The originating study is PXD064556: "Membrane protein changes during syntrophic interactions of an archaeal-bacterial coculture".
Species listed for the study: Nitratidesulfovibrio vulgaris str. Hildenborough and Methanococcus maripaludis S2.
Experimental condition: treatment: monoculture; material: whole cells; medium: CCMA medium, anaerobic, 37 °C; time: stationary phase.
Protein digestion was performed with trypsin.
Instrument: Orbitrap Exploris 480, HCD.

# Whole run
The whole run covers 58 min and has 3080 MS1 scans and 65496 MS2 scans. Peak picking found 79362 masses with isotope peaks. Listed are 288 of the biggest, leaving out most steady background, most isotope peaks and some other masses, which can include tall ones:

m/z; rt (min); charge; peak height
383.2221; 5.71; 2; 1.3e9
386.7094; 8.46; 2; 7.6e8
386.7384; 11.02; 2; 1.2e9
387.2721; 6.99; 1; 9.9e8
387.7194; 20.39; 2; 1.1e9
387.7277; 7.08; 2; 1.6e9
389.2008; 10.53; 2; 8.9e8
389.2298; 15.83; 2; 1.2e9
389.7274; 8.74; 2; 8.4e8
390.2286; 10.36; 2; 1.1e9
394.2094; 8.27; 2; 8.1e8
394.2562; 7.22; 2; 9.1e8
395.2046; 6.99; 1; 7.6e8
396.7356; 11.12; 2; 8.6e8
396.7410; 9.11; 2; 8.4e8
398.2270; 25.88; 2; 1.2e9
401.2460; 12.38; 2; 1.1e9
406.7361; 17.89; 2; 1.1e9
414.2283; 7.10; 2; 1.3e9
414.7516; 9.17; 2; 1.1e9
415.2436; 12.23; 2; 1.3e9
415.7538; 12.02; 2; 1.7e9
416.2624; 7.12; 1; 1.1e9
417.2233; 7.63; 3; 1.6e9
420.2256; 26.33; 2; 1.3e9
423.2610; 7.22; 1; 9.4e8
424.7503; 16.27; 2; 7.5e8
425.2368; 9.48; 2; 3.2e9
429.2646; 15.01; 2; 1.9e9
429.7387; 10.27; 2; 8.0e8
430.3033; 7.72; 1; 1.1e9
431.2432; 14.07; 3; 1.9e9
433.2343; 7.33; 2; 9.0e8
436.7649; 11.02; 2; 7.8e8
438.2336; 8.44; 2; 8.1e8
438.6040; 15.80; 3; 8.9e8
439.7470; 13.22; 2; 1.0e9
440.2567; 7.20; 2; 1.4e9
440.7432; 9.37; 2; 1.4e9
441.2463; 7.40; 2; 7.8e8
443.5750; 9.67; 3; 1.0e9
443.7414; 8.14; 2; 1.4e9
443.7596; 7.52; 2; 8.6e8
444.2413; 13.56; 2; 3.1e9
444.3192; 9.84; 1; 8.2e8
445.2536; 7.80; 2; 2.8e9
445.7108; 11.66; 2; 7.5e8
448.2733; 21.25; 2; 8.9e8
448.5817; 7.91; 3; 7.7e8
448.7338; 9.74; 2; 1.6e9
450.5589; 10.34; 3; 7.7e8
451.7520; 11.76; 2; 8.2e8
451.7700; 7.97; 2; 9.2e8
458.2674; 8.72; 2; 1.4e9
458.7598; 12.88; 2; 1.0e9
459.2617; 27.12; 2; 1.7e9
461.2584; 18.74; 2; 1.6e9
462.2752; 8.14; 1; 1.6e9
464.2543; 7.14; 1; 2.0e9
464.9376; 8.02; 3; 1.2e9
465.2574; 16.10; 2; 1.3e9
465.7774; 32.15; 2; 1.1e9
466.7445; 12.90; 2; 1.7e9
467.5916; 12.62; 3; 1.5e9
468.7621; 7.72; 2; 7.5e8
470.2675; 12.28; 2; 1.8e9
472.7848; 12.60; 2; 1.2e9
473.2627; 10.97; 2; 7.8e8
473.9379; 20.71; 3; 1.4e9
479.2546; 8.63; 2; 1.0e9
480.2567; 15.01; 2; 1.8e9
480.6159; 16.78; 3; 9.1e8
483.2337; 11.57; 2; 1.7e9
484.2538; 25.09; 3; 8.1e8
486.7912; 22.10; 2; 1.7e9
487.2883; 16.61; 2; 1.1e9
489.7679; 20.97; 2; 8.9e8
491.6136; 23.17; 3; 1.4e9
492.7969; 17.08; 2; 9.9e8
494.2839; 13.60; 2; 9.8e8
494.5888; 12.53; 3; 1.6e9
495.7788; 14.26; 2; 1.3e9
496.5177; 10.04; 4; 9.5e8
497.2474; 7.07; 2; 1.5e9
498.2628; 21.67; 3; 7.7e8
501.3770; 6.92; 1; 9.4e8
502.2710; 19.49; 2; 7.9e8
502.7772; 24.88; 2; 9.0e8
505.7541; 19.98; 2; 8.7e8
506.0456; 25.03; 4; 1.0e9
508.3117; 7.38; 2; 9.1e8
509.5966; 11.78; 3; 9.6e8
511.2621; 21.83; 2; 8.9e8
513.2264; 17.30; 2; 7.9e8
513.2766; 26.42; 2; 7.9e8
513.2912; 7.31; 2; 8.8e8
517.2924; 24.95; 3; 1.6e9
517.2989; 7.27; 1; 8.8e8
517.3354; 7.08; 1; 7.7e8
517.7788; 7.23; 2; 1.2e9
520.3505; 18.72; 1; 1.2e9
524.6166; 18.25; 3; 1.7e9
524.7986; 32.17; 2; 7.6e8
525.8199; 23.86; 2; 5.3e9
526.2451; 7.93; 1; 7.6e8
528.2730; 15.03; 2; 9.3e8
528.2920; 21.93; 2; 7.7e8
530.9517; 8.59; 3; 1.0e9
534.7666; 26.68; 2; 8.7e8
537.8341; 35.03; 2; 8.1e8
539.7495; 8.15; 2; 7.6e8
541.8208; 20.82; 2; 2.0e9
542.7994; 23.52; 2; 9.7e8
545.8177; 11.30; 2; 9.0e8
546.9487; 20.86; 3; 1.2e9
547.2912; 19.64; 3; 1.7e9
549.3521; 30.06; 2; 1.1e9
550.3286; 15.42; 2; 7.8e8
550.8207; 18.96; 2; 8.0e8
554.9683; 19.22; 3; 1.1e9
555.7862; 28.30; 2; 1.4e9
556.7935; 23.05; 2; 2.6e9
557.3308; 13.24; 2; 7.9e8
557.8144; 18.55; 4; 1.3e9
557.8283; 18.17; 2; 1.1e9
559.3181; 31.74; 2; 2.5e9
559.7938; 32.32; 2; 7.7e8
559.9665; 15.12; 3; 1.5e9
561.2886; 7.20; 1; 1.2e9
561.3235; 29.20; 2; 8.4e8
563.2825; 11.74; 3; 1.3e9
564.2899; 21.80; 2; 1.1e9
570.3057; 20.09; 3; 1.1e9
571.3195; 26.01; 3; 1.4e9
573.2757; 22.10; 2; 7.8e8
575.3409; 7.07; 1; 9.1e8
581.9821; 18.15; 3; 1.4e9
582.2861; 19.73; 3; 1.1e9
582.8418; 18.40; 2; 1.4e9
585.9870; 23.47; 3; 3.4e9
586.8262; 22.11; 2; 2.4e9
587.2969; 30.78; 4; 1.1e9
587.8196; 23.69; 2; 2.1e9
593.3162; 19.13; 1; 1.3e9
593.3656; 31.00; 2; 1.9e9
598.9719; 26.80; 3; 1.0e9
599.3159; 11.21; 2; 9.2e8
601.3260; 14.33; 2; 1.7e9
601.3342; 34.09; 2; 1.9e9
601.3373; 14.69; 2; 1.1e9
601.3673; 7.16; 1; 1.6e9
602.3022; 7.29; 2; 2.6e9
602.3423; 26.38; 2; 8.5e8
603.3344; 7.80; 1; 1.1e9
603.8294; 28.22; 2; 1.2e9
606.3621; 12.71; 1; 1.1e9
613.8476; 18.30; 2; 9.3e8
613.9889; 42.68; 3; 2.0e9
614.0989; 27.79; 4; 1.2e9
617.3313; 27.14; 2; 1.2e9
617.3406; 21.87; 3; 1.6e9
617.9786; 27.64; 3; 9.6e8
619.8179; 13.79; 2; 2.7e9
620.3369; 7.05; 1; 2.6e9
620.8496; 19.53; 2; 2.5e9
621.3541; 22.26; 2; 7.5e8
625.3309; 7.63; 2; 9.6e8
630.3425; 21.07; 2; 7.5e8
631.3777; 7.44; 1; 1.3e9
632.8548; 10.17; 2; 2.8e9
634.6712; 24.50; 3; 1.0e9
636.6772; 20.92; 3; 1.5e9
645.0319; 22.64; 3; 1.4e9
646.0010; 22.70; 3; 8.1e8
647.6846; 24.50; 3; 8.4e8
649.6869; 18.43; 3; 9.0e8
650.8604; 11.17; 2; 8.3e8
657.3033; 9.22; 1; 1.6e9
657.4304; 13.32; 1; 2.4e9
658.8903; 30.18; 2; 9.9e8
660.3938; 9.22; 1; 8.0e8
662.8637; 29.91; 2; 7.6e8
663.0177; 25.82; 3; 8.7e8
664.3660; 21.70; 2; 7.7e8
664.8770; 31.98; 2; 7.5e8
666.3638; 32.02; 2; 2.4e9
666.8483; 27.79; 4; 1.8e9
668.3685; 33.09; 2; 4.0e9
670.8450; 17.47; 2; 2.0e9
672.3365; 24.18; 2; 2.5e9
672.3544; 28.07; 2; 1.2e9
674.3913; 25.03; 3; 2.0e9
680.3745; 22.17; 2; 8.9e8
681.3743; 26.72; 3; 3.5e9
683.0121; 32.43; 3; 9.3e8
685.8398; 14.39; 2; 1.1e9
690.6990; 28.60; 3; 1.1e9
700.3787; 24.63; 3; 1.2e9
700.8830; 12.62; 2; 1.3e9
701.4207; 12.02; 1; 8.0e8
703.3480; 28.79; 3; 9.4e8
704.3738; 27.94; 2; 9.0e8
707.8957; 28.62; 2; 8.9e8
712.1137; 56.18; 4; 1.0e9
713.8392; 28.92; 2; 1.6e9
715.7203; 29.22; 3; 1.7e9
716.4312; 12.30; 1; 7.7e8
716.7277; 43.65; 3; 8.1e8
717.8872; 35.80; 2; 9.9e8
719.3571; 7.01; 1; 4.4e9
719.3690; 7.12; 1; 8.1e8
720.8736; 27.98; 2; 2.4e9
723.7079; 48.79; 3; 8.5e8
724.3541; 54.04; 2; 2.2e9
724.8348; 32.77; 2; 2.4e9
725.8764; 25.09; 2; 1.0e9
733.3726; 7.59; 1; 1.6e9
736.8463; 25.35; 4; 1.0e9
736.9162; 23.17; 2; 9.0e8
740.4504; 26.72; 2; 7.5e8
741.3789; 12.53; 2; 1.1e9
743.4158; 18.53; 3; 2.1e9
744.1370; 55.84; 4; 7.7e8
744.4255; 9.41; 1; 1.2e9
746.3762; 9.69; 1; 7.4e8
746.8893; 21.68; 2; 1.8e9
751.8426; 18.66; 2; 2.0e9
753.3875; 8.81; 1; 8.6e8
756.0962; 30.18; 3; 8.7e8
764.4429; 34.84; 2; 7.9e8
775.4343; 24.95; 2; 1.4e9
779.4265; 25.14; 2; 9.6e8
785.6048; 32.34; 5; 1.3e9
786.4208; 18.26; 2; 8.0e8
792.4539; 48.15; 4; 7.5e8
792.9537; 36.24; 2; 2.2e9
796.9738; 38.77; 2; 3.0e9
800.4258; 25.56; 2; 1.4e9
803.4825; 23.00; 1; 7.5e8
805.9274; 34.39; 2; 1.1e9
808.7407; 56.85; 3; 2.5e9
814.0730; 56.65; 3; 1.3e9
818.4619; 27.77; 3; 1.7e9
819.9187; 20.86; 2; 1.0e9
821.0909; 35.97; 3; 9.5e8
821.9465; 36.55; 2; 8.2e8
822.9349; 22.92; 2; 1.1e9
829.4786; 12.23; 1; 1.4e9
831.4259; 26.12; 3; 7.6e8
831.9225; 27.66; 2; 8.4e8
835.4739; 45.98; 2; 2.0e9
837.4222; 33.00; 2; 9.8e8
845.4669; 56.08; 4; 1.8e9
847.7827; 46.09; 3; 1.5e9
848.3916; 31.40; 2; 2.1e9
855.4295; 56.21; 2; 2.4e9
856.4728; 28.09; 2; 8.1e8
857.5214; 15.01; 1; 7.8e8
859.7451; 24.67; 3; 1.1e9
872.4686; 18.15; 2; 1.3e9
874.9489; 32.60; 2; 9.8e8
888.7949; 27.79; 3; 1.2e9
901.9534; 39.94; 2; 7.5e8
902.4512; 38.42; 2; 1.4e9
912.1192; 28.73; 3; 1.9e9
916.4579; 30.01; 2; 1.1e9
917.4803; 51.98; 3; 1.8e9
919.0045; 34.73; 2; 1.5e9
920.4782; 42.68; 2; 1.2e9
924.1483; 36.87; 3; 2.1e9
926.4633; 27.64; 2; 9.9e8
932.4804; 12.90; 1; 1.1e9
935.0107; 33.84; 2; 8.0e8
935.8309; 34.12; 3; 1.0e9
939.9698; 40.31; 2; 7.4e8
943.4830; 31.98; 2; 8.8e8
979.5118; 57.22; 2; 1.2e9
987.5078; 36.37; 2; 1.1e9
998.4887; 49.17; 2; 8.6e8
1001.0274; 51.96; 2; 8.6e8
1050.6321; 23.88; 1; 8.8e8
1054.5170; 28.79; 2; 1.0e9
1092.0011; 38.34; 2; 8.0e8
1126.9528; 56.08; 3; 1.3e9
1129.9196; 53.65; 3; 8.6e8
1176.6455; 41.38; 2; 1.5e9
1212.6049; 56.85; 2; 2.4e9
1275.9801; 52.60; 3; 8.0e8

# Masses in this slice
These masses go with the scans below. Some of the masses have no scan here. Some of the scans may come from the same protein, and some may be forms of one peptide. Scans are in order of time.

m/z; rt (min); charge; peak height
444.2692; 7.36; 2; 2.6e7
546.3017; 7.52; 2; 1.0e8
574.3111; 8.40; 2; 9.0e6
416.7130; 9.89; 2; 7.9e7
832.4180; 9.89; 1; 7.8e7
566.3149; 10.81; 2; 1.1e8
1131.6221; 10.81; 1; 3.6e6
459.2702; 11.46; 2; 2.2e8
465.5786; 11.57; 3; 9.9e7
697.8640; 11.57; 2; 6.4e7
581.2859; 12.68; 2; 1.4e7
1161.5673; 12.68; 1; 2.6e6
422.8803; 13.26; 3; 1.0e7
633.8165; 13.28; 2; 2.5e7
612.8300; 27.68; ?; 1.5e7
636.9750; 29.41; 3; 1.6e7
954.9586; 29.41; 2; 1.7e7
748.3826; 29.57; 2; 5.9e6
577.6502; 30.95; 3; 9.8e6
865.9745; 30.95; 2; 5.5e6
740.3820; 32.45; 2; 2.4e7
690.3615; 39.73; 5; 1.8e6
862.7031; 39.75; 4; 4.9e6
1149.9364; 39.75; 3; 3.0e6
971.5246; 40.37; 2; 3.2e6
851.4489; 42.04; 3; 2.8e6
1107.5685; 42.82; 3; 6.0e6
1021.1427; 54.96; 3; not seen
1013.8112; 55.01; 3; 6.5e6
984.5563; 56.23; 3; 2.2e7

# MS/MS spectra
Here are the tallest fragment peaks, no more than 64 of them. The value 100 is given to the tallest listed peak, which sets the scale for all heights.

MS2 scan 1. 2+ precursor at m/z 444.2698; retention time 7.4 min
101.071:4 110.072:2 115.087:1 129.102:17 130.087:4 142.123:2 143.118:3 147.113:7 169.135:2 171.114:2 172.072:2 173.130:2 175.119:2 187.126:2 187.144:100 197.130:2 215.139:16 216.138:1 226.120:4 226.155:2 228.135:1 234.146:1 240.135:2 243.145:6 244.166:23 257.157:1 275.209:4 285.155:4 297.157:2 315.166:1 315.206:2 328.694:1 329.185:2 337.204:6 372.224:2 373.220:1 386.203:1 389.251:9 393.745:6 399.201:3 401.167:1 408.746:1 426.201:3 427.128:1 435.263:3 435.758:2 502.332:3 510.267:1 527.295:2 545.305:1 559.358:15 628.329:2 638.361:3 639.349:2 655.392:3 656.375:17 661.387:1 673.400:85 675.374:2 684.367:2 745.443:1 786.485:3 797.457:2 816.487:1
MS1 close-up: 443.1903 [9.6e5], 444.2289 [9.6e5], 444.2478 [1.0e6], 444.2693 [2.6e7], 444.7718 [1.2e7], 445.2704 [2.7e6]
Peak annotations: 187.144: a2, 673.400: y6, 129.102: y1-H2O, 656.375: y6-NH3, 215.139: b2, 559.358: y5, 389.251: y3, 147.113: y1, 393.745: y7^2+, 243.145: NK internal, 337.204: y6^2+, 285.155: ING internal, 130.087: y1-NH3, 275.209: y2, 399.201: NGIN internal, 143.118: GI-CO internal, 435.263: precursor-H2O^2+, 786.485: y7, 502.332: y4, 435.758: precursor-NH3^2+, 329.185: b3, 372.224: y3-NH3, 171.114: GI internal, 172.072: NG internal, 197.130: b2-H2O, 228.135: IN internal, 386.203: b4, 328.694: y6-NH3^2+
Putative peptide: TINGINKK
Chance of being right: 0.99

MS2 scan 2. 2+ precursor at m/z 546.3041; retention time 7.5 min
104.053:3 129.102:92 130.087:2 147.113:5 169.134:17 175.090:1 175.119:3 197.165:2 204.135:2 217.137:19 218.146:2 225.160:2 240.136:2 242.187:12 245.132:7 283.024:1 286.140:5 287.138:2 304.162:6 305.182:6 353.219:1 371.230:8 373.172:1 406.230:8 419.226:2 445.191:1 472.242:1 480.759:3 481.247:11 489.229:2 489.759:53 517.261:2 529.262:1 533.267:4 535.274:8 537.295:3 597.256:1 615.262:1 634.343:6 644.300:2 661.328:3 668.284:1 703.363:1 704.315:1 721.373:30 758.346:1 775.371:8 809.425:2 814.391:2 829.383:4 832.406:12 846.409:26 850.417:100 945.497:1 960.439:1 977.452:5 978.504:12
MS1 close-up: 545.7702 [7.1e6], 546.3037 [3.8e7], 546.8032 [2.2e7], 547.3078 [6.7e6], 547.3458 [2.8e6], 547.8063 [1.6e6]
Peak annotations: 850.417: y8, 129.102: y1-H2O, 489.759: y9^2+, 721.373: y7, 832.406: y8-H2O, 978.504: y9, 242.187: b2, 481.247: y9-NH3^2+, 406.230: y4, 535.274: y5, 371.230: b3, 305.182: y3, 634.343: y6, 147.113: y1, 537.295: precursor-H2O^2+, 480.759: y9-H2O^2+, 130.087: y1-NH3, 517.261: y5-H2O, 225.160: b2-NH3, 945.497: b9, 353.219: b3-H2O, 703.363: y7-H2O, 445.191: ESVE internal
Putative peptide: IKESVETSAK
Chance of being right: 0.99
Probable second peptide in the scan: LMANQNNTGK [z=2] - 204.135: y2, 245.132: b2, 419.226: y4, 533.267: y5, 661.328: y6, 775.371: y7, 846.409: y8, 977.452: y9

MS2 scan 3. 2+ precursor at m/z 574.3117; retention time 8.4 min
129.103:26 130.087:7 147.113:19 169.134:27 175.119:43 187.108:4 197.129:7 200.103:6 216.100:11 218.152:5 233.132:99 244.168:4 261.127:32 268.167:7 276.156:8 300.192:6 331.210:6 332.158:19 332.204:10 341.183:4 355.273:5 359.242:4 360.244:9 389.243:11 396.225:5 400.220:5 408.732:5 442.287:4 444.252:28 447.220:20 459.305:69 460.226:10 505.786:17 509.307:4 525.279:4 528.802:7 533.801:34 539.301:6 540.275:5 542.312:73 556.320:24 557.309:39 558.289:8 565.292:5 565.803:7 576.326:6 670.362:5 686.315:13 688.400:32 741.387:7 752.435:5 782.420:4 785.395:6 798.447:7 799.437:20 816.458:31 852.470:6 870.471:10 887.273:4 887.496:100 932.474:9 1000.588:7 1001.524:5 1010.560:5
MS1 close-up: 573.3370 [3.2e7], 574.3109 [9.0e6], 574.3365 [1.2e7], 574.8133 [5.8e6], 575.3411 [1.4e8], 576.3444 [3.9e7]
Peak annotations: 887.496: y8, 233.132: a2, 542.312: precursor-CH4SO^2+, 557.309: y5-H2O, 688.400: y6, 261.127: b2, 816.458: y7, 444.252: y8^2+, 129.103: y1-H2O, 447.220: y4, 799.437: y7-NH3, 147.113: y1, 870.471: y8-NH3, 460.226: b4, 558.289: y5-NH3, 1000.588: y9, 565.803: precursor-NH3^2+, 798.447: y7-H2O, 268.167: b3-CH4SO, 130.087: y1-NH3, 197.129: b2-CH4SO, 200.103: AQ internal, 218.152: y2, 408.732: y7^2+, 752.435: b7-CH4SO, 400.220: y7-NH3^2+, 396.225: b4-CH4SO, 509.307: b5-CH4SO
Putative peptide: M(+15.99)IAQIKDNAK
Chance of being right: 0.99

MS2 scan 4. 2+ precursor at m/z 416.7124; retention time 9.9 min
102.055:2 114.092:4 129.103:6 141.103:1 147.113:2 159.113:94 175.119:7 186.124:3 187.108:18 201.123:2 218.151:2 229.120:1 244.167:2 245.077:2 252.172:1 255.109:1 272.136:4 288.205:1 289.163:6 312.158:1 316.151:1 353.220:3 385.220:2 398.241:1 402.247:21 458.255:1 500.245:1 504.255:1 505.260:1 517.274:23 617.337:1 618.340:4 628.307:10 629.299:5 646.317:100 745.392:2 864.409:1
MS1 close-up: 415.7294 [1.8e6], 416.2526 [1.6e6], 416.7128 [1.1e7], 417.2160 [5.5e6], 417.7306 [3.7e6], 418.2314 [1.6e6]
Peak annotations: 646.317: y5, 159.113: a2, 517.274: y4, 402.247: y3, 187.108: b2, 628.307: y5-H2O, 175.119: y1, 289.163: y2, 272.136: y2-NH3, 102.055: imm E, 201.123: VE-CO internal, 385.220: y3-NH3, 745.392: y6, 245.077: ED internal, 500.245: y4-NH3, 316.151: b3, 229.120: VE internal
Putative peptide: SVEDINR
Chance of being right: 0.99

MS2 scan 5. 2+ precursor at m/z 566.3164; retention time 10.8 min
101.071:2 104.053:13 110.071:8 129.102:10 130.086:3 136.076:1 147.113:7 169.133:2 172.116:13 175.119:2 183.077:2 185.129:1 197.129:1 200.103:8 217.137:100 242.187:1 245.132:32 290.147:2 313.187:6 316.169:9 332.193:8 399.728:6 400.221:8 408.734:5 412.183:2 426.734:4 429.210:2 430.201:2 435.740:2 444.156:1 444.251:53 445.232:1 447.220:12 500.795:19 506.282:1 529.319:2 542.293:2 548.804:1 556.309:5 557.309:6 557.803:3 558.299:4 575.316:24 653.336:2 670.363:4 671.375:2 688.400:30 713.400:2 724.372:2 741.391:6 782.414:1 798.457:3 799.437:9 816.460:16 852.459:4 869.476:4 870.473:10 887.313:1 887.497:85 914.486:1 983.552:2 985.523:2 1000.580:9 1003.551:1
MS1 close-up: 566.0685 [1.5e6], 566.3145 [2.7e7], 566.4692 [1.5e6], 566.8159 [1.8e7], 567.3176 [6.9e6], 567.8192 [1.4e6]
Against scan 3, this peptide measures about 15.99 Da lighter. The peaks in common include that scan's y1, y4, y6, y7, y7^2+, y8, y8^2+ and y9. Shifted by that mass: scan 3's b2 to 245.132.
Peak annotations: 217.137: a2, 887.497: y8, 444.251: y8^2+, 245.132: b2, 688.400: y6, 575.316: y5, 500.795: y9^2+, 816.460: y7, 104.053: imm M, 447.220: y4, 129.102: y1-H2O, 870.473: y8-NH3, 316.169: b3, 799.437: y7-NH3, 1000.580: y9, 400.221: y7-NH3^2+, 200.103: AQ internal, 332.193: y3, 147.113: y1, 313.187: IAQ internal, 557.309: b5, 399.728: y7-H2O^2+, 408.734: y7^2+, 558.299: precursor-NH3^2+ isotope, 130.086: y1-NH3, 557.803: precursor-NH3^2+, 429.210: y4-H2O, 671.375: y6-NH3, 985.523: b9, 529.319: a5, 101.071: imm Q, 435.740: y8-NH3^2+, 983.552: y9-NH3, 185.129: IA internal, 914.486: b8, 242.187: IK internal
Putative peptide: MIAQIKDNAK
Chance of being right: 0.99

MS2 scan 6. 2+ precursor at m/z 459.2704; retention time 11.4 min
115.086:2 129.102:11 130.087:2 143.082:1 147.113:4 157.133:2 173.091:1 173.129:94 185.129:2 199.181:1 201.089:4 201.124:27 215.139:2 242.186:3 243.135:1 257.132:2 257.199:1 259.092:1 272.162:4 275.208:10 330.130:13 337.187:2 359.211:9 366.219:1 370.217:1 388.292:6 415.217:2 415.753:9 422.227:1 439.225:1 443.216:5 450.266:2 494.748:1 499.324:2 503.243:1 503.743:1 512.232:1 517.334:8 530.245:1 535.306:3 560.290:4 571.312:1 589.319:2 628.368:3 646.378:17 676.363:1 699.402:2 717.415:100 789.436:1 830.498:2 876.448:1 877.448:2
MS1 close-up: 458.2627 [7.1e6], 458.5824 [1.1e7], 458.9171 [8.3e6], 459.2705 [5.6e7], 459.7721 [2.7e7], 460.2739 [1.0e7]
Peak annotations: 717.415: y6, 173.129: a2, 201.124: b2, 646.378: y5, 330.130: AEE internal, 129.102: y1-H2O, 275.208: y2, 415.753: y7^2+, 359.211: y6^2+, 517.334: y4, 388.292: y3, 443.216: LAEE internal, 147.113: y1, 201.089: AE internal, 272.162: b3, 242.186: IK internal, 628.368: y5-H2O, 830.498: y7, 130.087: y1-NH3, 699.402: y6-H2O, 450.266: precursor-H2O^2+, 499.324: y4-H2O, 185.129: LA internal, 157.133: LA-CO internal, 215.139: EI-CO internal, 530.245: b5, 257.199: y2-H2O, 173.091: AE-CO internal, 512.232: b5-H2O, 259.092: EE internal, 243.135: EI internal
Putative peptide: SLAEEIKK
Chance of being right: 0.50
Runners-up: SLAEELKK, 0.50

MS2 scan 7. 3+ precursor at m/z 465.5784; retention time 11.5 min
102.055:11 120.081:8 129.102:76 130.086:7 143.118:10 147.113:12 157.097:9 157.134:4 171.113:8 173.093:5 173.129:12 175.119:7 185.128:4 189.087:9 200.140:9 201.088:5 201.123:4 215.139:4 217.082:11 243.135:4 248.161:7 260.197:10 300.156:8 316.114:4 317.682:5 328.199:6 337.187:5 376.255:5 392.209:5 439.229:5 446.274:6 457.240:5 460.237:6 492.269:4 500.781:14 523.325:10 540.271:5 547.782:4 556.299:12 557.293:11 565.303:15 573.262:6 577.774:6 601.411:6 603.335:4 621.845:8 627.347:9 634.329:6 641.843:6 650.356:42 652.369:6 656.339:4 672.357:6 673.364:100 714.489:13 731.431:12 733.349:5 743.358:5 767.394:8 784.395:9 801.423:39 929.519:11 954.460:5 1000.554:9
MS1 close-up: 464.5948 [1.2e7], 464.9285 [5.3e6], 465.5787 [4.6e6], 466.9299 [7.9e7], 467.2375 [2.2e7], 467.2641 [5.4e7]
Peak annotations: 129.102: y1-H2O, 147.113: y1, 557.293: b5, 102.055: imm E, 523.325: y4, 767.394: y6, 120.081: imm F, 248.161: y2, 130.086: y1-NH3, 652.369: y5, 743.358: b7, 376.255: y3, 540.271: b5-NH3, 317.682: y5-H2O^2+
Putative peptide: KLAEDADEFKTK
Chance of being right: 0.90

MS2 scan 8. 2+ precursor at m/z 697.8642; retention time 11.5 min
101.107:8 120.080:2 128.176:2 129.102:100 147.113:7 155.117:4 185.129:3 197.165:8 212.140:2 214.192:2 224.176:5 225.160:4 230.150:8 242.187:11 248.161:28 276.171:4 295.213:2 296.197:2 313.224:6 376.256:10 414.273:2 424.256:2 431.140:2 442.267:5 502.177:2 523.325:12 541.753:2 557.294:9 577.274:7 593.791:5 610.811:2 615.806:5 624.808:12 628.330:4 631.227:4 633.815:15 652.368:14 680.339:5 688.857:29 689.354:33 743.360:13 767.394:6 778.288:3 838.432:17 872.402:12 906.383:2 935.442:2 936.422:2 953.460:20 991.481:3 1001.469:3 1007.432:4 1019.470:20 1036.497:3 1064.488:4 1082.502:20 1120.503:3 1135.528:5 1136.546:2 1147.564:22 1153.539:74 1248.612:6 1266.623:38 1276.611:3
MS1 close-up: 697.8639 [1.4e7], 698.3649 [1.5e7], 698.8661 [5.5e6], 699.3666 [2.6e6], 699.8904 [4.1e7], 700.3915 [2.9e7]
The same neutral mass as scan 7, at another charge and at about the same time. The peaks in common include that scan's b5, b7, y1, y2, y3, y4, y5 and y6.
Peak annotations: 129.102: y1-H2O, 1153.539: y10, 1266.623: y11, 689.354: precursor-NH3^2+, 688.857: precursor-H2O^2+, 248.161: y2, 1147.564: b10, 1082.502: y9, 1019.470: b9, 953.460: y8, 838.432: y7, 633.815: y11^2+, 652.368: y5, 743.360: b7, 624.808: b11^2+, 872.402: b8, 523.325: y4, 242.187: b2, 376.256: y3, 557.294: b5, 101.107: a1, 230.150: y2-H2O, 147.113: y1, 577.274: y10^2+, 1248.612: b11, 767.394: y6, 313.224: b3, 1135.528: y10-H2O, 442.267: b4, 224.176: b2-H2O, 615.806: b11-H2O^2+, 276.171: FK internal, 225.160: b2-NH3, 1064.488: y9-H2O, 628.330: b6, 991.481: a9, 185.129: LA internal, 214.192: a2, 295.213: b3-H2O, 414.273: a4, 120.080: imm F, 935.442: y8-H2O, 431.140: EDAD internal, 541.753: y9^2+, 296.197: b3-NH3, 424.256: b4-H2O
Putative peptide: KLAEDADEFKTK
Chance of being right: 0.99

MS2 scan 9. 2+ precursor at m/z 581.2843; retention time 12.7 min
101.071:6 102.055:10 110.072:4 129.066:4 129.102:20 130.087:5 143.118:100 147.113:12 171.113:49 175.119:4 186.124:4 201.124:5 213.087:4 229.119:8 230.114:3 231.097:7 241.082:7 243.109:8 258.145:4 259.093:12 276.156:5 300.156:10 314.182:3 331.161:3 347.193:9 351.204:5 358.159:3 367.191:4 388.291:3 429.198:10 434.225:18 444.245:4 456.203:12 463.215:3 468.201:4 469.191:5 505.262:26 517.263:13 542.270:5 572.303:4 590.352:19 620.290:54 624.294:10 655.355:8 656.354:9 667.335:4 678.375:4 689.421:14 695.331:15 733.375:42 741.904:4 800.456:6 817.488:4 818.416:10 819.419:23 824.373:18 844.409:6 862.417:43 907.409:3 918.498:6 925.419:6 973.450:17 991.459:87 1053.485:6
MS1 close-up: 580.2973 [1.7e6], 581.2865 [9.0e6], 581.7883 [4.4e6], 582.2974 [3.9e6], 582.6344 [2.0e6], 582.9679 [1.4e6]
Peak annotations: 143.118: a2, 991.459: y9, 620.290: y6, 171.113: b2, 862.417: y8, 733.375: y7, 505.262: y5, 129.102: y1-H2O, 434.225: y4, 973.450: y9-H2O, 147.113: y1, 259.093: EE internal, 300.156: b3, 429.198: b4, 102.055: imm E, 347.193: y3, 229.119: VE internal, 241.082: EE-H2O internal, 231.097: EE-CO internal, 844.409: y8-H2O, 130.087: y1-NH3, 276.156: y2, 201.124: VE-CO internal, 367.191: y7^2+, 258.145: y2-H2O, 230.114: ASA internal, 358.159: VEE internal
Putative peptide: AVEEIDASAEK
Chance of being right: 0.99
Probable second peptide in the scan: GANVYIETHR [z=2] - 129.066: b2, 175.119: y1, 243.109: b3, 542.270: y4, 655.355: y5, 818.416: y6

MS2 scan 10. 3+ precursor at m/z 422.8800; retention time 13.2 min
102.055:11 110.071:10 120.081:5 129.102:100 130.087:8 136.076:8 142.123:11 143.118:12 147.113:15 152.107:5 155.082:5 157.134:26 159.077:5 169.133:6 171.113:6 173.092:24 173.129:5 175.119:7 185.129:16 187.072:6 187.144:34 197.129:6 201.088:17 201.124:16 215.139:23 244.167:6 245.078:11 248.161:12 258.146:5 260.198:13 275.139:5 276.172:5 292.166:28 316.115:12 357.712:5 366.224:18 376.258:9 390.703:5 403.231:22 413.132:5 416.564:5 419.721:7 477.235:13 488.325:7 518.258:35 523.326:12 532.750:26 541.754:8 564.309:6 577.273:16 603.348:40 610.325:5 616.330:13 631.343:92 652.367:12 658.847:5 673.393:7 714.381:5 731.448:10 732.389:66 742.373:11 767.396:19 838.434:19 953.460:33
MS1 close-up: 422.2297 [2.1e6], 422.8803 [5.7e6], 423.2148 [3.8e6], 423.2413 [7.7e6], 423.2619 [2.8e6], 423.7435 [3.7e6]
Against scan 7, the neutral mass is about 128.10 Da lighter. Recurring here: that scan's y1, y2, y3, y4, y5 and y6.
Peak annotations: 129.102: y1-H2O, 953.460: y8, 532.750: y9-H2O^2+, 157.134: a2, 767.396: y6, 838.434: y7, 577.273: y10^2+, 185.129: b2, 147.113: y1, 477.235: y8^2+, 652.367: y5, 248.161: y2, 316.115: AED internal, 523.326: y4, 102.055: imm E, 376.258: y3, 541.754: y9^2+, 130.087: y1-NH3, 419.721: y7^2+, 120.081: imm F
Putative peptide: LAEDADEFKTK
Chance of being right: 0.99
Probable second peptide in the scan: LTLDGAQK [z=2] - 215.139: b2, 403.231: y4, 518.258: y5, 631.343: y6, 732.389: y7

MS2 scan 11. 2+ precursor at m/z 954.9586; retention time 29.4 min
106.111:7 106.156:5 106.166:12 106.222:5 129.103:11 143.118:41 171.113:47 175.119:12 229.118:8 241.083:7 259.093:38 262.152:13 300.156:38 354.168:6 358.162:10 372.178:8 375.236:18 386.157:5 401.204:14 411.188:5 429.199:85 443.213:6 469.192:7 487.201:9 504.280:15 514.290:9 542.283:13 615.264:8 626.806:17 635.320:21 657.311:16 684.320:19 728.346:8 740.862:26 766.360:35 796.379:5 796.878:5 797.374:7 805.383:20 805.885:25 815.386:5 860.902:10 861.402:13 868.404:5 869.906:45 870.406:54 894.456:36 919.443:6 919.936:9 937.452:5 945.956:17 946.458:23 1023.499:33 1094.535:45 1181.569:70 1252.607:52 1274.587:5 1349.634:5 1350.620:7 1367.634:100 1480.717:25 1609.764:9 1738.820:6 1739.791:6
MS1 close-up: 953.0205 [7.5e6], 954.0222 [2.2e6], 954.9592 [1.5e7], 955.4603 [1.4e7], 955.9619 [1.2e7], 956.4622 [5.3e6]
Relative to scan 9, this peptide measures about 747.35 Da heavier. Recurring here: scan 9's b2, b3 and b4. Shifted by that mass: scan 9's y1 to 894.456 (y7 here), y2 to 1023.499 (y8 here), y3 to 1094.535 (y9 here), y4 to 1181.569 (y10 here), y5 to 1252.607 (y11 here).
Peak annotations: 1367.634: y12, 429.199: b4, 1181.569: y10, 870.406: y15^2+ isotope, 1252.607: y11, 171.113: b2, 1094.535: y9, 869.906: y15^2+, 143.118: a2, 259.093: EE internal, 300.156: b3, 894.456: y7, 766.360: y6, 1023.499: y8, 740.862: y13^2+, 1480.717: y13, 805.885: y14^2+ isotope, 946.458: precursor-H2O^2+ isotope, 635.320: y5, 805.383: y14^2+, 684.320: y12^2+, 375.236: y3, 626.806: y11^2+, 945.956: precursor-H2O^2+, 657.311: b6, 504.280: y4, 401.204: a4, 262.152: y2, 542.283: b5, 861.402: y15-H2O^2+ isotope, 175.119: y1, 358.162: VEE internal, 860.902: y15-H2O^2+, 1609.764: y14, 487.201: EEID internal, 514.290: a5, 728.346: b7, 372.178: EEI internal, 229.118: VE internal, 241.083: EE-H2O internal, 797.374: b8-H2O, 354.168: EEI-H2O internal, 919.443: y16^2+, 411.188: b4-H2O, 796.878: y14-NH3^2+, 1349.634: y12-H2O, 1274.587: b12, 815.386: b8, 868.404: b9-H2O, 796.379: y14-H2O^2+
Putative peptide: AVEEIDASAEKMMEISR
Chance of being right: 0.99

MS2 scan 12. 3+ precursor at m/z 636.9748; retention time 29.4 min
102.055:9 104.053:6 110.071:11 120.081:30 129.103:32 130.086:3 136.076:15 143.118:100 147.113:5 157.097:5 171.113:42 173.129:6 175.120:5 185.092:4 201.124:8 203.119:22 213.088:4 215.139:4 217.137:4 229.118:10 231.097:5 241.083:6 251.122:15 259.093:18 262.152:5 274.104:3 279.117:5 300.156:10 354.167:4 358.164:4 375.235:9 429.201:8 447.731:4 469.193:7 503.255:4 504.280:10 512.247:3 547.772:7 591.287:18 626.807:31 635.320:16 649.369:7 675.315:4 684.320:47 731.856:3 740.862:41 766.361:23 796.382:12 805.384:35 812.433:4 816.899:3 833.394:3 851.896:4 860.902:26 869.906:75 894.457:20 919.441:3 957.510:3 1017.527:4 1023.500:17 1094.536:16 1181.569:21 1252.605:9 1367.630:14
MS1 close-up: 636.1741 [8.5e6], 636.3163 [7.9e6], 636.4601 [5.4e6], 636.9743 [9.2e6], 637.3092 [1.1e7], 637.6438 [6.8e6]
Same neutral mass as scan 11, in a different charge state and at about the same time. The peaks in common include scan 11's y11, y11^2+, y12, y12^2+, y13^2+, y14^2+, y15^2+ and y16^2+.
Peak annotations: 143.118: a2, 869.906: y15^2+, 684.320: y12^2+, 171.113: b2, 740.862: y13^2+, 805.384: y14^2+, 626.807: y11^2+, 860.902: y15-H2O^2+, 766.361: y6, 1181.569: y10, 894.457: y7, 259.093: EE internal, 591.287: y10^2+, 1023.500: y8, 1094.536: y9, 635.320: y5, 1367.630: y12, 796.382: y14-H2O^2+, 504.280: y4, 229.118: VE internal, 300.156: b3, 1252.605: y11, 375.235: y3, 102.055: imm E, 201.124: IS internal, 429.201: b4, 547.772: y9^2+, 104.053: imm M, 241.083: EE-H2O internal, 173.129: IS-CO internal, 231.097: EE-CO internal, 262.152: y2, 175.120: y1, 675.315: y12-H2O^2+, 358.164: VEE internal, 447.731: y7^2+, 919.441: y16^2+, 274.104: DAS internal, 731.856: y13-H2O^2+
Putative peptide: AVEEIDASAEKMMEISR
Chance of being right: 0.99

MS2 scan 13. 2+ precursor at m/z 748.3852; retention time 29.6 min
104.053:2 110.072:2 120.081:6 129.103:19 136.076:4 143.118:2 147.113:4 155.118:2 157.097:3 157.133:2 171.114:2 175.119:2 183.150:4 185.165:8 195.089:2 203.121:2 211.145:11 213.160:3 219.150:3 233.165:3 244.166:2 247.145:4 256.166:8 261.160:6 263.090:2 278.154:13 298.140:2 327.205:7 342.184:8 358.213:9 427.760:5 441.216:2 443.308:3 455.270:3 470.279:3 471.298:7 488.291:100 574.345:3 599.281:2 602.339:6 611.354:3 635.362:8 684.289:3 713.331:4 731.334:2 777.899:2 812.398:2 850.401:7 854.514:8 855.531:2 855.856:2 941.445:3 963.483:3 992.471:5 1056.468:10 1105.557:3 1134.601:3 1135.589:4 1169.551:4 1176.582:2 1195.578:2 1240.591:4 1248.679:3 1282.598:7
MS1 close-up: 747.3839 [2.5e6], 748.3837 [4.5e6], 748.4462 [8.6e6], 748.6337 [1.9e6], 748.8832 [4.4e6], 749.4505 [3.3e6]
Peak annotations: 129.103: a2, 1056.468: y9, 256.166: b3, 327.205: b4, 120.081: imm F, 992.471: y9-CH4SO, 713.331: y6, 1169.551: y10, 147.113: y1, 1240.591: y11, 157.097: b2, 941.445: y8, 1105.557: y10-CH4SO, 812.398: y7, 104.053: imm M, 441.216: y3, 599.281: y5
Putative peptide: GVVAIDEVNSAFM(+15.99)K
Chance of being right: 0.90

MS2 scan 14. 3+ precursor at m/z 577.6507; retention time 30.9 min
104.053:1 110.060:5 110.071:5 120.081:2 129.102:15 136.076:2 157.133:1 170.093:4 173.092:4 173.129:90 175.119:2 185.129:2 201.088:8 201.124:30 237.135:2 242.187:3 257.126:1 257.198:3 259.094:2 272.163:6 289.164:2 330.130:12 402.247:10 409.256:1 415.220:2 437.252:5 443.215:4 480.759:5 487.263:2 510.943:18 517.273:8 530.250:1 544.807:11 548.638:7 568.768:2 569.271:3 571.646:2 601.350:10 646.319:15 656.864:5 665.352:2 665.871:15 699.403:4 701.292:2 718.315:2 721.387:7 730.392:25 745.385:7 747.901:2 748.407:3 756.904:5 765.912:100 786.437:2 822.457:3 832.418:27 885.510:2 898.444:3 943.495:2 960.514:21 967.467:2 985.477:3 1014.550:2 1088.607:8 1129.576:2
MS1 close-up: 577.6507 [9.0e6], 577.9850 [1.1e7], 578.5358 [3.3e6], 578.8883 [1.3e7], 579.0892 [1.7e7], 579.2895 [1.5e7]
Against scan 4, the neutral mass is about 898.52 Da heavier. The peaks in common include scan 4's y1, y2, y3, y4, y5 and y6.
Peak annotations: 765.912: y13^2+, 173.129: a2, 201.124: b2, 832.418: y7, 730.392: y12^2+, 960.514: y8, 510.943: y13^3+, 646.319: y5, 665.871: y11^2+, 330.130: AEE internal, 544.807: y9^2+, 402.247: y3, 601.350: y10^2+, 517.273: y4, 1088.607: y9, 201.088: AE internal, 548.638: y14^3+, 745.385: y6, 721.387: y12-H2O^2+, 272.163: b3, 656.864: y11-H2O^2+, 756.904: y13-H2O^2+, 480.759: y8^2+, 443.215: LAEE internal, 173.092: AE-CO internal, 822.457: y14^2+, 242.187: IK internal, 257.198: KK internal, 289.164: y2, 175.119: y1, 487.263: y12^3+, 571.646: precursor-H2O^3+, 665.352: b12^2+, 943.495: y8-NH3, 185.129: LA internal, 259.094: EE internal, 530.250: b5, 157.133: LA-CO internal
Putative peptide: SLAEEIKKSVEDINR
Chance of being right: 0.99

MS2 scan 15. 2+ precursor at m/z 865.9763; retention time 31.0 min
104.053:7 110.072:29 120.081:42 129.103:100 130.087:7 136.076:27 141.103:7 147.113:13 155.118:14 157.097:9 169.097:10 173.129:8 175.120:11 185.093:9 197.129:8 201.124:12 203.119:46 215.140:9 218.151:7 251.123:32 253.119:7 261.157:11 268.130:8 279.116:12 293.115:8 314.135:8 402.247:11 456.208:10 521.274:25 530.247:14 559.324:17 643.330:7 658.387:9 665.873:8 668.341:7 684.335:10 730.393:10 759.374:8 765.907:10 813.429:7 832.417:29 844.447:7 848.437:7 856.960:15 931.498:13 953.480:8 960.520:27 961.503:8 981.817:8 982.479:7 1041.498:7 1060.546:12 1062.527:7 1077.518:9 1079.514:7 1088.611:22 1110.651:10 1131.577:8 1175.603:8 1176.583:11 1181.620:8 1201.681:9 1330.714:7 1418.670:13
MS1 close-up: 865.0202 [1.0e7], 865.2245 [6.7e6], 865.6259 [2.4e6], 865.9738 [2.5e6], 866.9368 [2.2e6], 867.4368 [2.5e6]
The same neutral mass as scan 14, at another charge and at about the same time. Shared peaks include scan 14's y1, y3, y7, y8, y9, y11^2+, y12^2+ and y13^2+.
Peak annotations: 832.417: y7, 960.520: y8, 1088.611: y9, 856.960: precursor-H2O^2+, 530.247: b5, 201.124: b2, 175.120: y1, 402.247: y3, 730.393: y12^2+, 765.907: y13^2+, 1201.681: y10, 173.129: a2, 665.873: y11^2+, 1330.714: y11, 643.330: b6
Putative peptide: SLAEEIKKSVEDINR
Chance of being right: 0.99
Probable second peptide in the scan: ITVNGDAESWVGQNLK [z=2] - 147.113: y1, 215.140: b2, 559.324: y5, 658.387: y6, 931.498: y8, 1060.546: y9, 1131.577: y10

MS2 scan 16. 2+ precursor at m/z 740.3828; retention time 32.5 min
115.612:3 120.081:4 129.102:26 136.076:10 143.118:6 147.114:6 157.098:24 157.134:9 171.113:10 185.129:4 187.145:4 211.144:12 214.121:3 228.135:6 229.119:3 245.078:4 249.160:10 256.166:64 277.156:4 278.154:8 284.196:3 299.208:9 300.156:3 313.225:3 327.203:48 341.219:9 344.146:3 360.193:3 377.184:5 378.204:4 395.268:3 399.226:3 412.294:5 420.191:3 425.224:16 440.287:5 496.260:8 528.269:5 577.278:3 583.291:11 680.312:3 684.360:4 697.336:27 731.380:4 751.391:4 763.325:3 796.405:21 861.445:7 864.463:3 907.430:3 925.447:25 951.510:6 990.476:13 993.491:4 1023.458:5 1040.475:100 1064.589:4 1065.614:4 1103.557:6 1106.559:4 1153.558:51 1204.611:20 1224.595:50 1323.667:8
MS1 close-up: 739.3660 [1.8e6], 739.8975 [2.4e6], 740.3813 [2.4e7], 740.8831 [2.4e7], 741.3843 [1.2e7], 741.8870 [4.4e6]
Compared with scan 13, this peptide measures about 16.00 Da lighter. The peaks in common include scan 13's b2, b3, b4 and y1. Moved by the same mass: scan 13's y5 to 583.291, y6 to 697.336, y7 to 796.405, y8 to 925.447, y9 to 1040.475.
Peak annotations: 1040.475: y9, 256.166: b3, 1153.558: y10, 1224.595: y11, 327.203: b4, 697.336: y6, 129.102: a2, 925.447: y8, 157.098: b2, 796.405: y7, 425.224: y3, 583.291: y5, 171.113: VA internal, 299.208: a4, 157.134: AI-CO internal, 496.260: y4, 1323.667: y12, 278.154: y2, 147.114: y1, 143.118: VA-CO internal, 440.287: b5, 412.294: a5, 120.081: imm F, 731.380: precursor-H2O^2+, 684.360: b7, 185.129: AI internal, 245.078: DE internal, 214.121: VN internal, 420.191: NSAF internal, 284.196: VAI internal, 229.119: ID internal, 680.312: y6-NH3, 907.430: y8-H2O, 577.278: y10^2+, 344.146: DEV internal, 300.156: AID internal, 399.226: VAID internal
Putative peptide: GVVAIDEVNSAFMK
Chance of being right: 0.99

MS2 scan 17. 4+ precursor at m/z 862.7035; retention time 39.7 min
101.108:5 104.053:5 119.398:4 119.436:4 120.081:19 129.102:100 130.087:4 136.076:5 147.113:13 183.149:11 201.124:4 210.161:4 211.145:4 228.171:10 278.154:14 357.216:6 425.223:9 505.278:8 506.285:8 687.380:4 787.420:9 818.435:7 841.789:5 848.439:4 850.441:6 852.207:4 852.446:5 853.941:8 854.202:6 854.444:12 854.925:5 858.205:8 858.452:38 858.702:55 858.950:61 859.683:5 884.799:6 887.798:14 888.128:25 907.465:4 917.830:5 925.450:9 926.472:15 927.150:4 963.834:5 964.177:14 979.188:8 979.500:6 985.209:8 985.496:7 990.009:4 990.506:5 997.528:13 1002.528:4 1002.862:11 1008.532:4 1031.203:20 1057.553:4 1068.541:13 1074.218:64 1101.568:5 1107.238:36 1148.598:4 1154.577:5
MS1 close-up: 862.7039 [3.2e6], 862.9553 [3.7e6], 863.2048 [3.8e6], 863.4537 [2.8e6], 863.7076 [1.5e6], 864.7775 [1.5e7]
Against scan 16, this peptide measures about 1968.03 Da heavier. Recurring here: scan 16's y1, y2, y3 and y8.
Peak annotations: 129.102: y1-H2O, 1074.218: y30^3+, 858.950: precursor-NH3^4+ 2nd isotope, 858.702: precursor-NH3^4+ isotope, 858.452: precursor-NH3^4+, 1107.238: y31^3+, 888.128: y25^3+ isotope, 1031.203: y29^3+, 120.081: imm F, 887.798: y25^3+, 278.154: y2, 147.113: y1, 997.528: y28^3+, 228.171: b2, 425.223: y3, 925.450: y8, 787.420: b7, 858.205: precursor-H2O^4+, 818.435: y15^2+, 884.799: b25^3+, 357.216: b3, 104.053: imm M, 963.834: y27^3+, 917.830: b26^3+, 101.108: a1, 990.506: y18^2+ isotope, 841.789: b24^3+, 130.087: y1-NH3, 1008.532: b29^3+, 990.009: y18^2+, 211.145: b2-NH3, 1057.553: b30^3+, 210.161: b2-H2O
Putative peptide: KVETTIDLGLAGRDEVDRGVVAIDEVNSAFMK
Chance of being right: 0.90

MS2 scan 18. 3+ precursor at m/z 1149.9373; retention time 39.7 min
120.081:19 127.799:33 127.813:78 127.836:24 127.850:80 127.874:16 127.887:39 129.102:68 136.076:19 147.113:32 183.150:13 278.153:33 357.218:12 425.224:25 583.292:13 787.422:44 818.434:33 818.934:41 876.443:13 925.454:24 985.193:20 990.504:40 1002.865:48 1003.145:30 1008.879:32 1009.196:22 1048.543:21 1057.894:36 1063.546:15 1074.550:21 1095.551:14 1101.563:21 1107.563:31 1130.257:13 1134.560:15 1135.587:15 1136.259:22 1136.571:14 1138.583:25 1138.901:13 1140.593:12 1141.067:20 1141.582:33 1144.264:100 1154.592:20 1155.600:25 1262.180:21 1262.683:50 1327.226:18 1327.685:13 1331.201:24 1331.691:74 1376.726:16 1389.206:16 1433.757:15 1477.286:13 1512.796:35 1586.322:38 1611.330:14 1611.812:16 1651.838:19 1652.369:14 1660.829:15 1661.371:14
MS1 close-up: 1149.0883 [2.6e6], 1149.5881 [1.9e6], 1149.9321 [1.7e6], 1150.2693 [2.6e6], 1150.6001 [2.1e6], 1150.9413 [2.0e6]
Same neutral mass as scan 17, at another charge and at about the same time. Shared peaks include that scan's b3, b7, y1, y2, y3, y8 and y15^2+.
Peak annotations: 1144.264: precursor-NH3^3+, 1331.691: y25^2+ isotope, 129.102: y1-H2O, 1262.683: b24^2+ isotope, 787.422: b7, 818.934: y15^2+ isotope, 278.153: y2, 818.434: y15^2+, 147.113: y1, 425.224: y3, 925.454: y8, 1331.201: y25^2+, 1262.180: b24^2+, 1651.838: y31-NH3^2+, 120.081: imm F, 583.292: y5, 357.218: b3
Putative peptide: KVETTIDLGLAGRDEVDRGVVAIDEVNSAFMK
Chance of being right: 0.90

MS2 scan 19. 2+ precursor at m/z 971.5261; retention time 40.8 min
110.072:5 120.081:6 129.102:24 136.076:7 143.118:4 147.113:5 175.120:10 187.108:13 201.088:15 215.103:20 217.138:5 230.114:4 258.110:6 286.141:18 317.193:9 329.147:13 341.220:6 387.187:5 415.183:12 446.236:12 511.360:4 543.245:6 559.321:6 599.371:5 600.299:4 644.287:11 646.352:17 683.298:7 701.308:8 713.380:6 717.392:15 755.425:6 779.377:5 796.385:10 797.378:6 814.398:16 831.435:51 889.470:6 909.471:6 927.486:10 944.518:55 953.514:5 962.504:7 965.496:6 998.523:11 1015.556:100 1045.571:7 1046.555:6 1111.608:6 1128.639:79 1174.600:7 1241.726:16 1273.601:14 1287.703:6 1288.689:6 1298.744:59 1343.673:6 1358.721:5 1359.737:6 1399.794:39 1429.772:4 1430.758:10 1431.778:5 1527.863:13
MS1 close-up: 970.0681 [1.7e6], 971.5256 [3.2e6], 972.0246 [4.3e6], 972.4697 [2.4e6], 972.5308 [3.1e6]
Peak annotations: 1015.556: y10, 1128.639: y11, 1298.744: y13, 944.518: y9, 831.435: y8, 1399.794: y14, 215.103: b2, 286.141: b3, 646.352: y6, 1241.726: y12, 814.398: b8, 717.392: y7, 201.088: AE internal, 187.108: a2, 329.147: AEQ internal, 1527.863: y15, 415.183: b4, 446.236: y4, 644.287: b6, 998.523: b10, 796.385: b8-H2O, 927.486: b9, 175.120: y1, 317.193: y3, 701.308: b7, 683.298: b7-H2O, 962.504: precursor-H2O^2+, 1111.608: b11, 543.245: b5, 755.425: y15-H2O^2+, 258.110: EQ internal, 559.321: y5, 909.471: b9-H2O, 797.378: b8-NH3, 387.187: a4, 230.114: QT internal
Putative peptide: DVAEQTGLLALNASIEAAR
Chance of being right: 0.90

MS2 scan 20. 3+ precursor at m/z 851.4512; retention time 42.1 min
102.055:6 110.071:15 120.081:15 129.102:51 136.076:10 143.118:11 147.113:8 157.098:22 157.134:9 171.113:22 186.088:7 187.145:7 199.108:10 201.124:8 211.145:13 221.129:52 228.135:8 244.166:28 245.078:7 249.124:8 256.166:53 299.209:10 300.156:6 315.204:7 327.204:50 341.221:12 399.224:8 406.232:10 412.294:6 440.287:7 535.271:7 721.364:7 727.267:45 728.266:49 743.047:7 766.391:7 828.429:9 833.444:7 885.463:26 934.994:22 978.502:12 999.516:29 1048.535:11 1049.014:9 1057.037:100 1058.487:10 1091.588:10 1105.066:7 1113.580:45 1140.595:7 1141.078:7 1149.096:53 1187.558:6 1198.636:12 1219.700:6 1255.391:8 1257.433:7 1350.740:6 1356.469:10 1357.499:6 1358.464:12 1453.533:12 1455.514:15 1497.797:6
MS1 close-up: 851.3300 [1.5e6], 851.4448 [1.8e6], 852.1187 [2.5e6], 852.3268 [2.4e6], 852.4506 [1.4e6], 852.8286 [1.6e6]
Relative to scan 16, this peptide measures about 1072.58 Da heavier. The peaks in common include scan 16's b2, b3, b4, b5 and y1. Shifted by that mass, divided by the ion's charge: that scan's y2 to 1350.740 (y12 here), y3 to 1497.797 (y13 here), y10^2+ to 1113.580 (y20^2+ here).
Peak annotations: 1057.037: y19^2+, 256.166: b3, 1149.096: y21^2+, 129.102: a2, 327.204: b4, 1113.580: y20^2+, 999.516: y18^2+, 885.463: y16^2+, 171.113: VA internal, 157.098: b2, 934.994: y17^2+, 120.081: imm F, 1198.636: y22^2+, 978.502: y9, 1048.535: y19-NH3^2+, 143.118: VA-CO internal, 406.232: y4, 1091.588: y10, 299.209: a4, 828.429: y15^2+, 201.124: y2-NH3, 147.113: y1, 399.224: VAID internal, 766.391: y21^3+, 440.287: b5, 721.364: y7, 1140.595: y21-NH3^2+, 535.271: y5, 245.078: DE internal, 1105.066: y20-NH3^2+, 300.156: AID internal, 102.055: imm E, 412.294: a5, 1350.740: y12, 1497.797: y13, 1219.700: y11
Putative peptide: GVVAIDEVNSAFMKIKESVETSAK
Chance of being right: 0.99

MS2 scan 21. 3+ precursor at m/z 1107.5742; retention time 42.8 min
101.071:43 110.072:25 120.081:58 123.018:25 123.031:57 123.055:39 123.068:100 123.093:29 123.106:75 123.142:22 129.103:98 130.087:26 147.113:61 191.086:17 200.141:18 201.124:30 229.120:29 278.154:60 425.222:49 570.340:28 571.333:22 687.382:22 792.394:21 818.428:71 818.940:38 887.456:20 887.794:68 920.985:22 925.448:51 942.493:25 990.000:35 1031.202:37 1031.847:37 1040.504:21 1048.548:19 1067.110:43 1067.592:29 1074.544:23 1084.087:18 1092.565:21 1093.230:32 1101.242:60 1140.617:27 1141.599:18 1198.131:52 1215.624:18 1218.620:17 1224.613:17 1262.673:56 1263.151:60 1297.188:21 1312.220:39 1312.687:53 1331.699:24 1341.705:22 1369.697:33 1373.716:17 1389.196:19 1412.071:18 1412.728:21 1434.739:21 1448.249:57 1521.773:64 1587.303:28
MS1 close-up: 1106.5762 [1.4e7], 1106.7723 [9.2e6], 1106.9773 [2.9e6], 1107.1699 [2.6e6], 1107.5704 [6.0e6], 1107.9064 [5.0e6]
Peak annotations: 129.103: y1-H2O, 818.428: y15^2+, 1521.773: b29^2+, 147.113: y1, 278.154: y2, 1101.242: precursor-H2O^3+, 120.081: imm F, 1448.249: b28^2+, 1262.673: b24^2+, 1198.131: b23^2+, 925.448: y8, 425.222: y3, 1031.202: y29^3+, 990.000: y18^2+, 201.124: a2, 229.120: b2, 1587.303: b30^2+, 1140.617: b22^2+, 130.087: y1-NH3, 1341.705: b13, 920.985: b17^2+, 1412.728: b27^2+, 1048.548: b20^2+, 1084.087: b21^2+, 1224.613: y11
Putative peptide: VETTIDLGLAGRDEVDRGVVAIDEVNSAFMK selected as M+1
Chance of being right: 0.90

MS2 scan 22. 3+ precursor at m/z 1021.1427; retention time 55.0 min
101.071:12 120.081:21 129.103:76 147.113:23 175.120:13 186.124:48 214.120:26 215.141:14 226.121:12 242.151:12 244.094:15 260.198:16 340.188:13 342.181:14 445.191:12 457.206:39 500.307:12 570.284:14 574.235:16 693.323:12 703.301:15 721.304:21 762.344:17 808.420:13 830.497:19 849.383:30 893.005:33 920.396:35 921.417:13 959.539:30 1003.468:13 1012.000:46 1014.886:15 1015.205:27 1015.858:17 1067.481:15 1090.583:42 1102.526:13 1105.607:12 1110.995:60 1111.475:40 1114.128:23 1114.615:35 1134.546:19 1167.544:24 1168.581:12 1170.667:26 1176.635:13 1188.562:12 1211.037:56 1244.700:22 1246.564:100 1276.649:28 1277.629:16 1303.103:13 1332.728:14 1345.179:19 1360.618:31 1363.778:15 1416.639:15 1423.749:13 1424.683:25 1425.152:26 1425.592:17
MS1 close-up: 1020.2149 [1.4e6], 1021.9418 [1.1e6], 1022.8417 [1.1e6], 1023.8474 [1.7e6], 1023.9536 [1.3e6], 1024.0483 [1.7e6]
Peak annotations: 1246.564: y23^2+, 1110.995: y20^2+, 1211.037: y22^2+, 186.124: a2, 457.206: b4, 920.396: y8, 1360.618: y25^2+, 849.383: y7, 214.120: b2, 1167.544: y21^2+, 120.081: imm F, 1134.546: y10, 762.344: y6, 1067.481: y19^2+, 342.181: b3, 570.284: b5, 1003.468: y9-H2O, 1303.103: y24^2+, 175.120: y1, 101.071: imm Q
Putative peptide: NVQDIASISEEFAATAEELTASSEEQNR, carrying a sodium ion in place of a proton (+21.982 Da) at an undetermined site
Chance of being right: 0.40
Runners-up: something else, 0.60

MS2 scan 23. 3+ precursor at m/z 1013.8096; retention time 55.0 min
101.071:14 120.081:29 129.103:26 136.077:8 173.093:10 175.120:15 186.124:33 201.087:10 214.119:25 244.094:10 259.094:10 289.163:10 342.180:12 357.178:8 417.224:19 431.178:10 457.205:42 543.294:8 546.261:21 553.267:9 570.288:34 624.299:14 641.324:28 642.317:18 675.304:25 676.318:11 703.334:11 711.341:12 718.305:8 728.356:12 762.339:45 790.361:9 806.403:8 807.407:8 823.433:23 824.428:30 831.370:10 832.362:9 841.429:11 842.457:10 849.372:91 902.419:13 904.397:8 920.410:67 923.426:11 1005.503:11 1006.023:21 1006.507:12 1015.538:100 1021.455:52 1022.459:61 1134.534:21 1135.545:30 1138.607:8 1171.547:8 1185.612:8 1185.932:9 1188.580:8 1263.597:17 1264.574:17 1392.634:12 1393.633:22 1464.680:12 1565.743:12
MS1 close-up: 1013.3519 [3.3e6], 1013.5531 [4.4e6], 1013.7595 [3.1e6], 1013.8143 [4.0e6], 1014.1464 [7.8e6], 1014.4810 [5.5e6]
Peak annotations: 849.372: y7, 920.410: y8, 1022.459: y9 isotope, 1021.455: y9, 762.339: y6, 457.205: b4, 570.288: b5, 186.124: a2, 824.428: b8-NH3, 120.081: imm F, 641.324: b6, 675.304: y5, 214.119: b2, 823.433: b8-H2O, 546.261: y4, 1134.534: y10, 417.224: y3, 1263.597: y11, 175.120: y1, 101.071: imm Q, 624.299: b6-NH3, 711.341: b7-NH3, 728.356: b7, 1392.634: y12, 342.180: b3, 841.429: b8, 259.094: EE internal, 831.370: y7-H2O, 289.163: y2, 201.087: AE internal, 244.094: QD internal, 173.093: AT internal, 431.178: TAEE internal, 553.267: b5-NH3, 357.178: QDI internal
Putative peptide: NVQDIASISEEFAATAEELTASSEEQNR
Chance of being right: 0.99

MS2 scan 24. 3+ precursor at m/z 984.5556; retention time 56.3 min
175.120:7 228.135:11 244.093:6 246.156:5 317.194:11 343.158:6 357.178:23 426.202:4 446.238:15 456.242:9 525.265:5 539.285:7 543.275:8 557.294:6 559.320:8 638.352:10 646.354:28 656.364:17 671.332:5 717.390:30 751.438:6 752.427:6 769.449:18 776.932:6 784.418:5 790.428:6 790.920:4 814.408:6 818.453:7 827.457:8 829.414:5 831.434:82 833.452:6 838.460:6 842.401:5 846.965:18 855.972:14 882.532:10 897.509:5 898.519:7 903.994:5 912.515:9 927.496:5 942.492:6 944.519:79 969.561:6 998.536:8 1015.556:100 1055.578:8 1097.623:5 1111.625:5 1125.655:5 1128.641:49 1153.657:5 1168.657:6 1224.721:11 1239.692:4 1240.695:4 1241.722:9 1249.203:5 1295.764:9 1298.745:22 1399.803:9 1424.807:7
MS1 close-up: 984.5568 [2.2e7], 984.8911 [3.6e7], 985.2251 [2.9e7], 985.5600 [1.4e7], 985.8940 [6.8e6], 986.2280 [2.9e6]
Against scan 19, the neutral mass is about 1009.61 Da heavier. Shared peaks include scan 19's y7, y8, y9, y10, y11, y12, y13 and y14. Moved by the same mass: that scan's b2 to 1224.721 (b11 here), b3 to 1295.764 (b12 here), b4 to 1424.807 (b13 here).
Peak annotations: 1015.556: y10, 831.434: y8, 944.519: y9, 1128.641: y11, 717.390: y7, 646.354: y6, 357.178: b3, 1298.745: y13, 846.965: b16-H2O^2+, 769.449: b7, 656.364: b6, 446.238: y4, 855.972: b16^2+, 1224.721: b11, 317.194: y3, 228.135: b2, 638.352: b6-H2O, 882.532: b8, 912.515: b17^2+, 456.242: b4, 1295.764: b12, 1399.803: y14, 1241.722: y12, 998.536: y10-NH3, 559.320: y5, 827.457: b15^2+, 1424.807: b13, 539.285: b5-H2O, 818.453: b15-H2O^2+, 175.120: y1, 776.932: b14^2+, 557.294: b5, 752.427: b7-NH3, 244.093: NE internal, 751.438: b7-H2O, 814.408: y8-NH3, 246.156: y2, 1125.655: b10, 1111.625: y11-NH3, 927.496: y9-NH3, 1153.657: b22^2+, 903.994: b17-NH3^2+, 1239.692: y24-H2O^2+
Putative peptide: INEVTVLIKDVAEQTGLLALNASIEAAR
Chance of being right: 0.99

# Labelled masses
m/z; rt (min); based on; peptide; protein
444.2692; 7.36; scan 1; TINGINKK; Methyl-accepting chemotaxis protein (Q6M058)
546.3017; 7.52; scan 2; IKESVETSAK; Methyl-accepting chemotaxis protein (Q6M058)
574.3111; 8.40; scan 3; M(+15.99)IAQIKDNAK; Methyl-accepting chemotaxis protein (Q6M058)
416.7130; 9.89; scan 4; SVEDINR; Methyl-accepting chemotaxis protein (Q6M058)
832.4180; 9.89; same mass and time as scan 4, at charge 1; SVEDINR; Methyl-accepting chemotaxis protein (Q6M058)
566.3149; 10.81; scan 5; MIAQIKDNAK; Methyl-accepting chemotaxis protein (Q6M058)
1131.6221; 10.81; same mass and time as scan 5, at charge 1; MIAQIKDNAK; Methyl-accepting chemotaxis protein (Q6M058)
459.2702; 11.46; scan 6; SLAEEIKK (I or L uncertain); Methyl-accepting chemotaxis protein (Q6M058)
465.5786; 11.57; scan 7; KLAEDADEFKTK; Methyl-accepting chemotaxis protein (Q6M058)
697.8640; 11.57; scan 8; KLAEDADEFKTK; Methyl-accepting chemotaxis protein (Q6M058)
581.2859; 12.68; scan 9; AVEEIDASAEK; Methyl-accepting chemotaxis protein (Q6M058)
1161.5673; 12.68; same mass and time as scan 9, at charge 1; AVEEIDASAEK; Methyl-accepting chemotaxis protein (Q6M058)
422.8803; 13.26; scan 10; LAEDADEFKTK; Methyl-accepting chemotaxis protein (Q6M058)
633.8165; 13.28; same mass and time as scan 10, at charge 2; LAEDADEFKTK; Methyl-accepting chemotaxis protein (Q6M058)
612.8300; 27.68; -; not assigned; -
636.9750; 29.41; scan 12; AVEEIDASAEKMMEISR; Methyl-accepting chemotaxis protein (Q6M058)
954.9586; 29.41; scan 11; AVEEIDASAEKMMEISR; Methyl-accepting chemotaxis protein (Q6M058)
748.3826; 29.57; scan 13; GVVAIDEVNSAFM(+15.99)K; Methyl-accepting chemotaxis protein (Q6M058)
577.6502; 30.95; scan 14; SLAEEIKKSVEDINR; Methyl-accepting chemotaxis protein (Q6M058)
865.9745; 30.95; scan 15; SLAEEIKKSVEDINR; Methyl-accepting chemotaxis protein (Q6M058)
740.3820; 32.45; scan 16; GVVAIDEVNSAFMK; Methyl-accepting chemotaxis protein (Q6M058)
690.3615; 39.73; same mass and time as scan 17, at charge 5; KVETTIDLGLAGRDEVDRGVVAIDEVNSAFMK; Methyl-accepting chemotaxis protein (Q6M058)
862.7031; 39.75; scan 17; KVETTIDLGLAGRDEVDRGVVAIDEVNSAFMK; Methyl-accepting chemotaxis protein (Q6M058)
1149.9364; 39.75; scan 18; KVETTIDLGLAGRDEVDRGVVAIDEVNSAFMK; Methyl-accepting chemotaxis protein (Q6M058)
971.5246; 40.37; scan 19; DVAEQTGLLALNASIEAAR; Methyl-accepting chemotaxis protein (Q6M058)
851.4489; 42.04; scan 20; GVVAIDEVNSAFMKIKESVETSAK; Methyl-accepting chemotaxis protein (Q6M058)
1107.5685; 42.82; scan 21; VETTIDLGLAGRDEVDRGVVAIDEVNSAFMK selected as M+1; Methyl-accepting chemotaxis protein (Q6M058)
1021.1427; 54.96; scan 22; NVQDIASISEEFAATAEELTASSEEQNR and a sodium ion in place of a proton (+21.982 Da), position not fixed by the fragments (only a guess); Methyl-accepting chemotaxis protein (Q6M058), if the peptide is right
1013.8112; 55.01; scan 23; NVQDIASISEEFAATAEELTASSEEQNR; Methyl-accepting chemotaxis protein (Q6M058)
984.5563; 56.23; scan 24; INEVTVLIKDVAEQTGLLALNASIEAAR; Methyl-accepting chemotaxis protein (Q6M058)

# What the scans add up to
- Scans 1, 2, 3, 4, 5, 6, 7, 8, 9, 10, 11, 12, 13, 14, 15, 16, 17, 18, 19, 20, 21, 23 and 24: 17 peptides of Methyl-accepting chemotaxis protein (MMP0413, Q6M058). These scans cover residues 546-573, 590-663 and 675-731 of its 731 residues. Scan 22 may belong here too.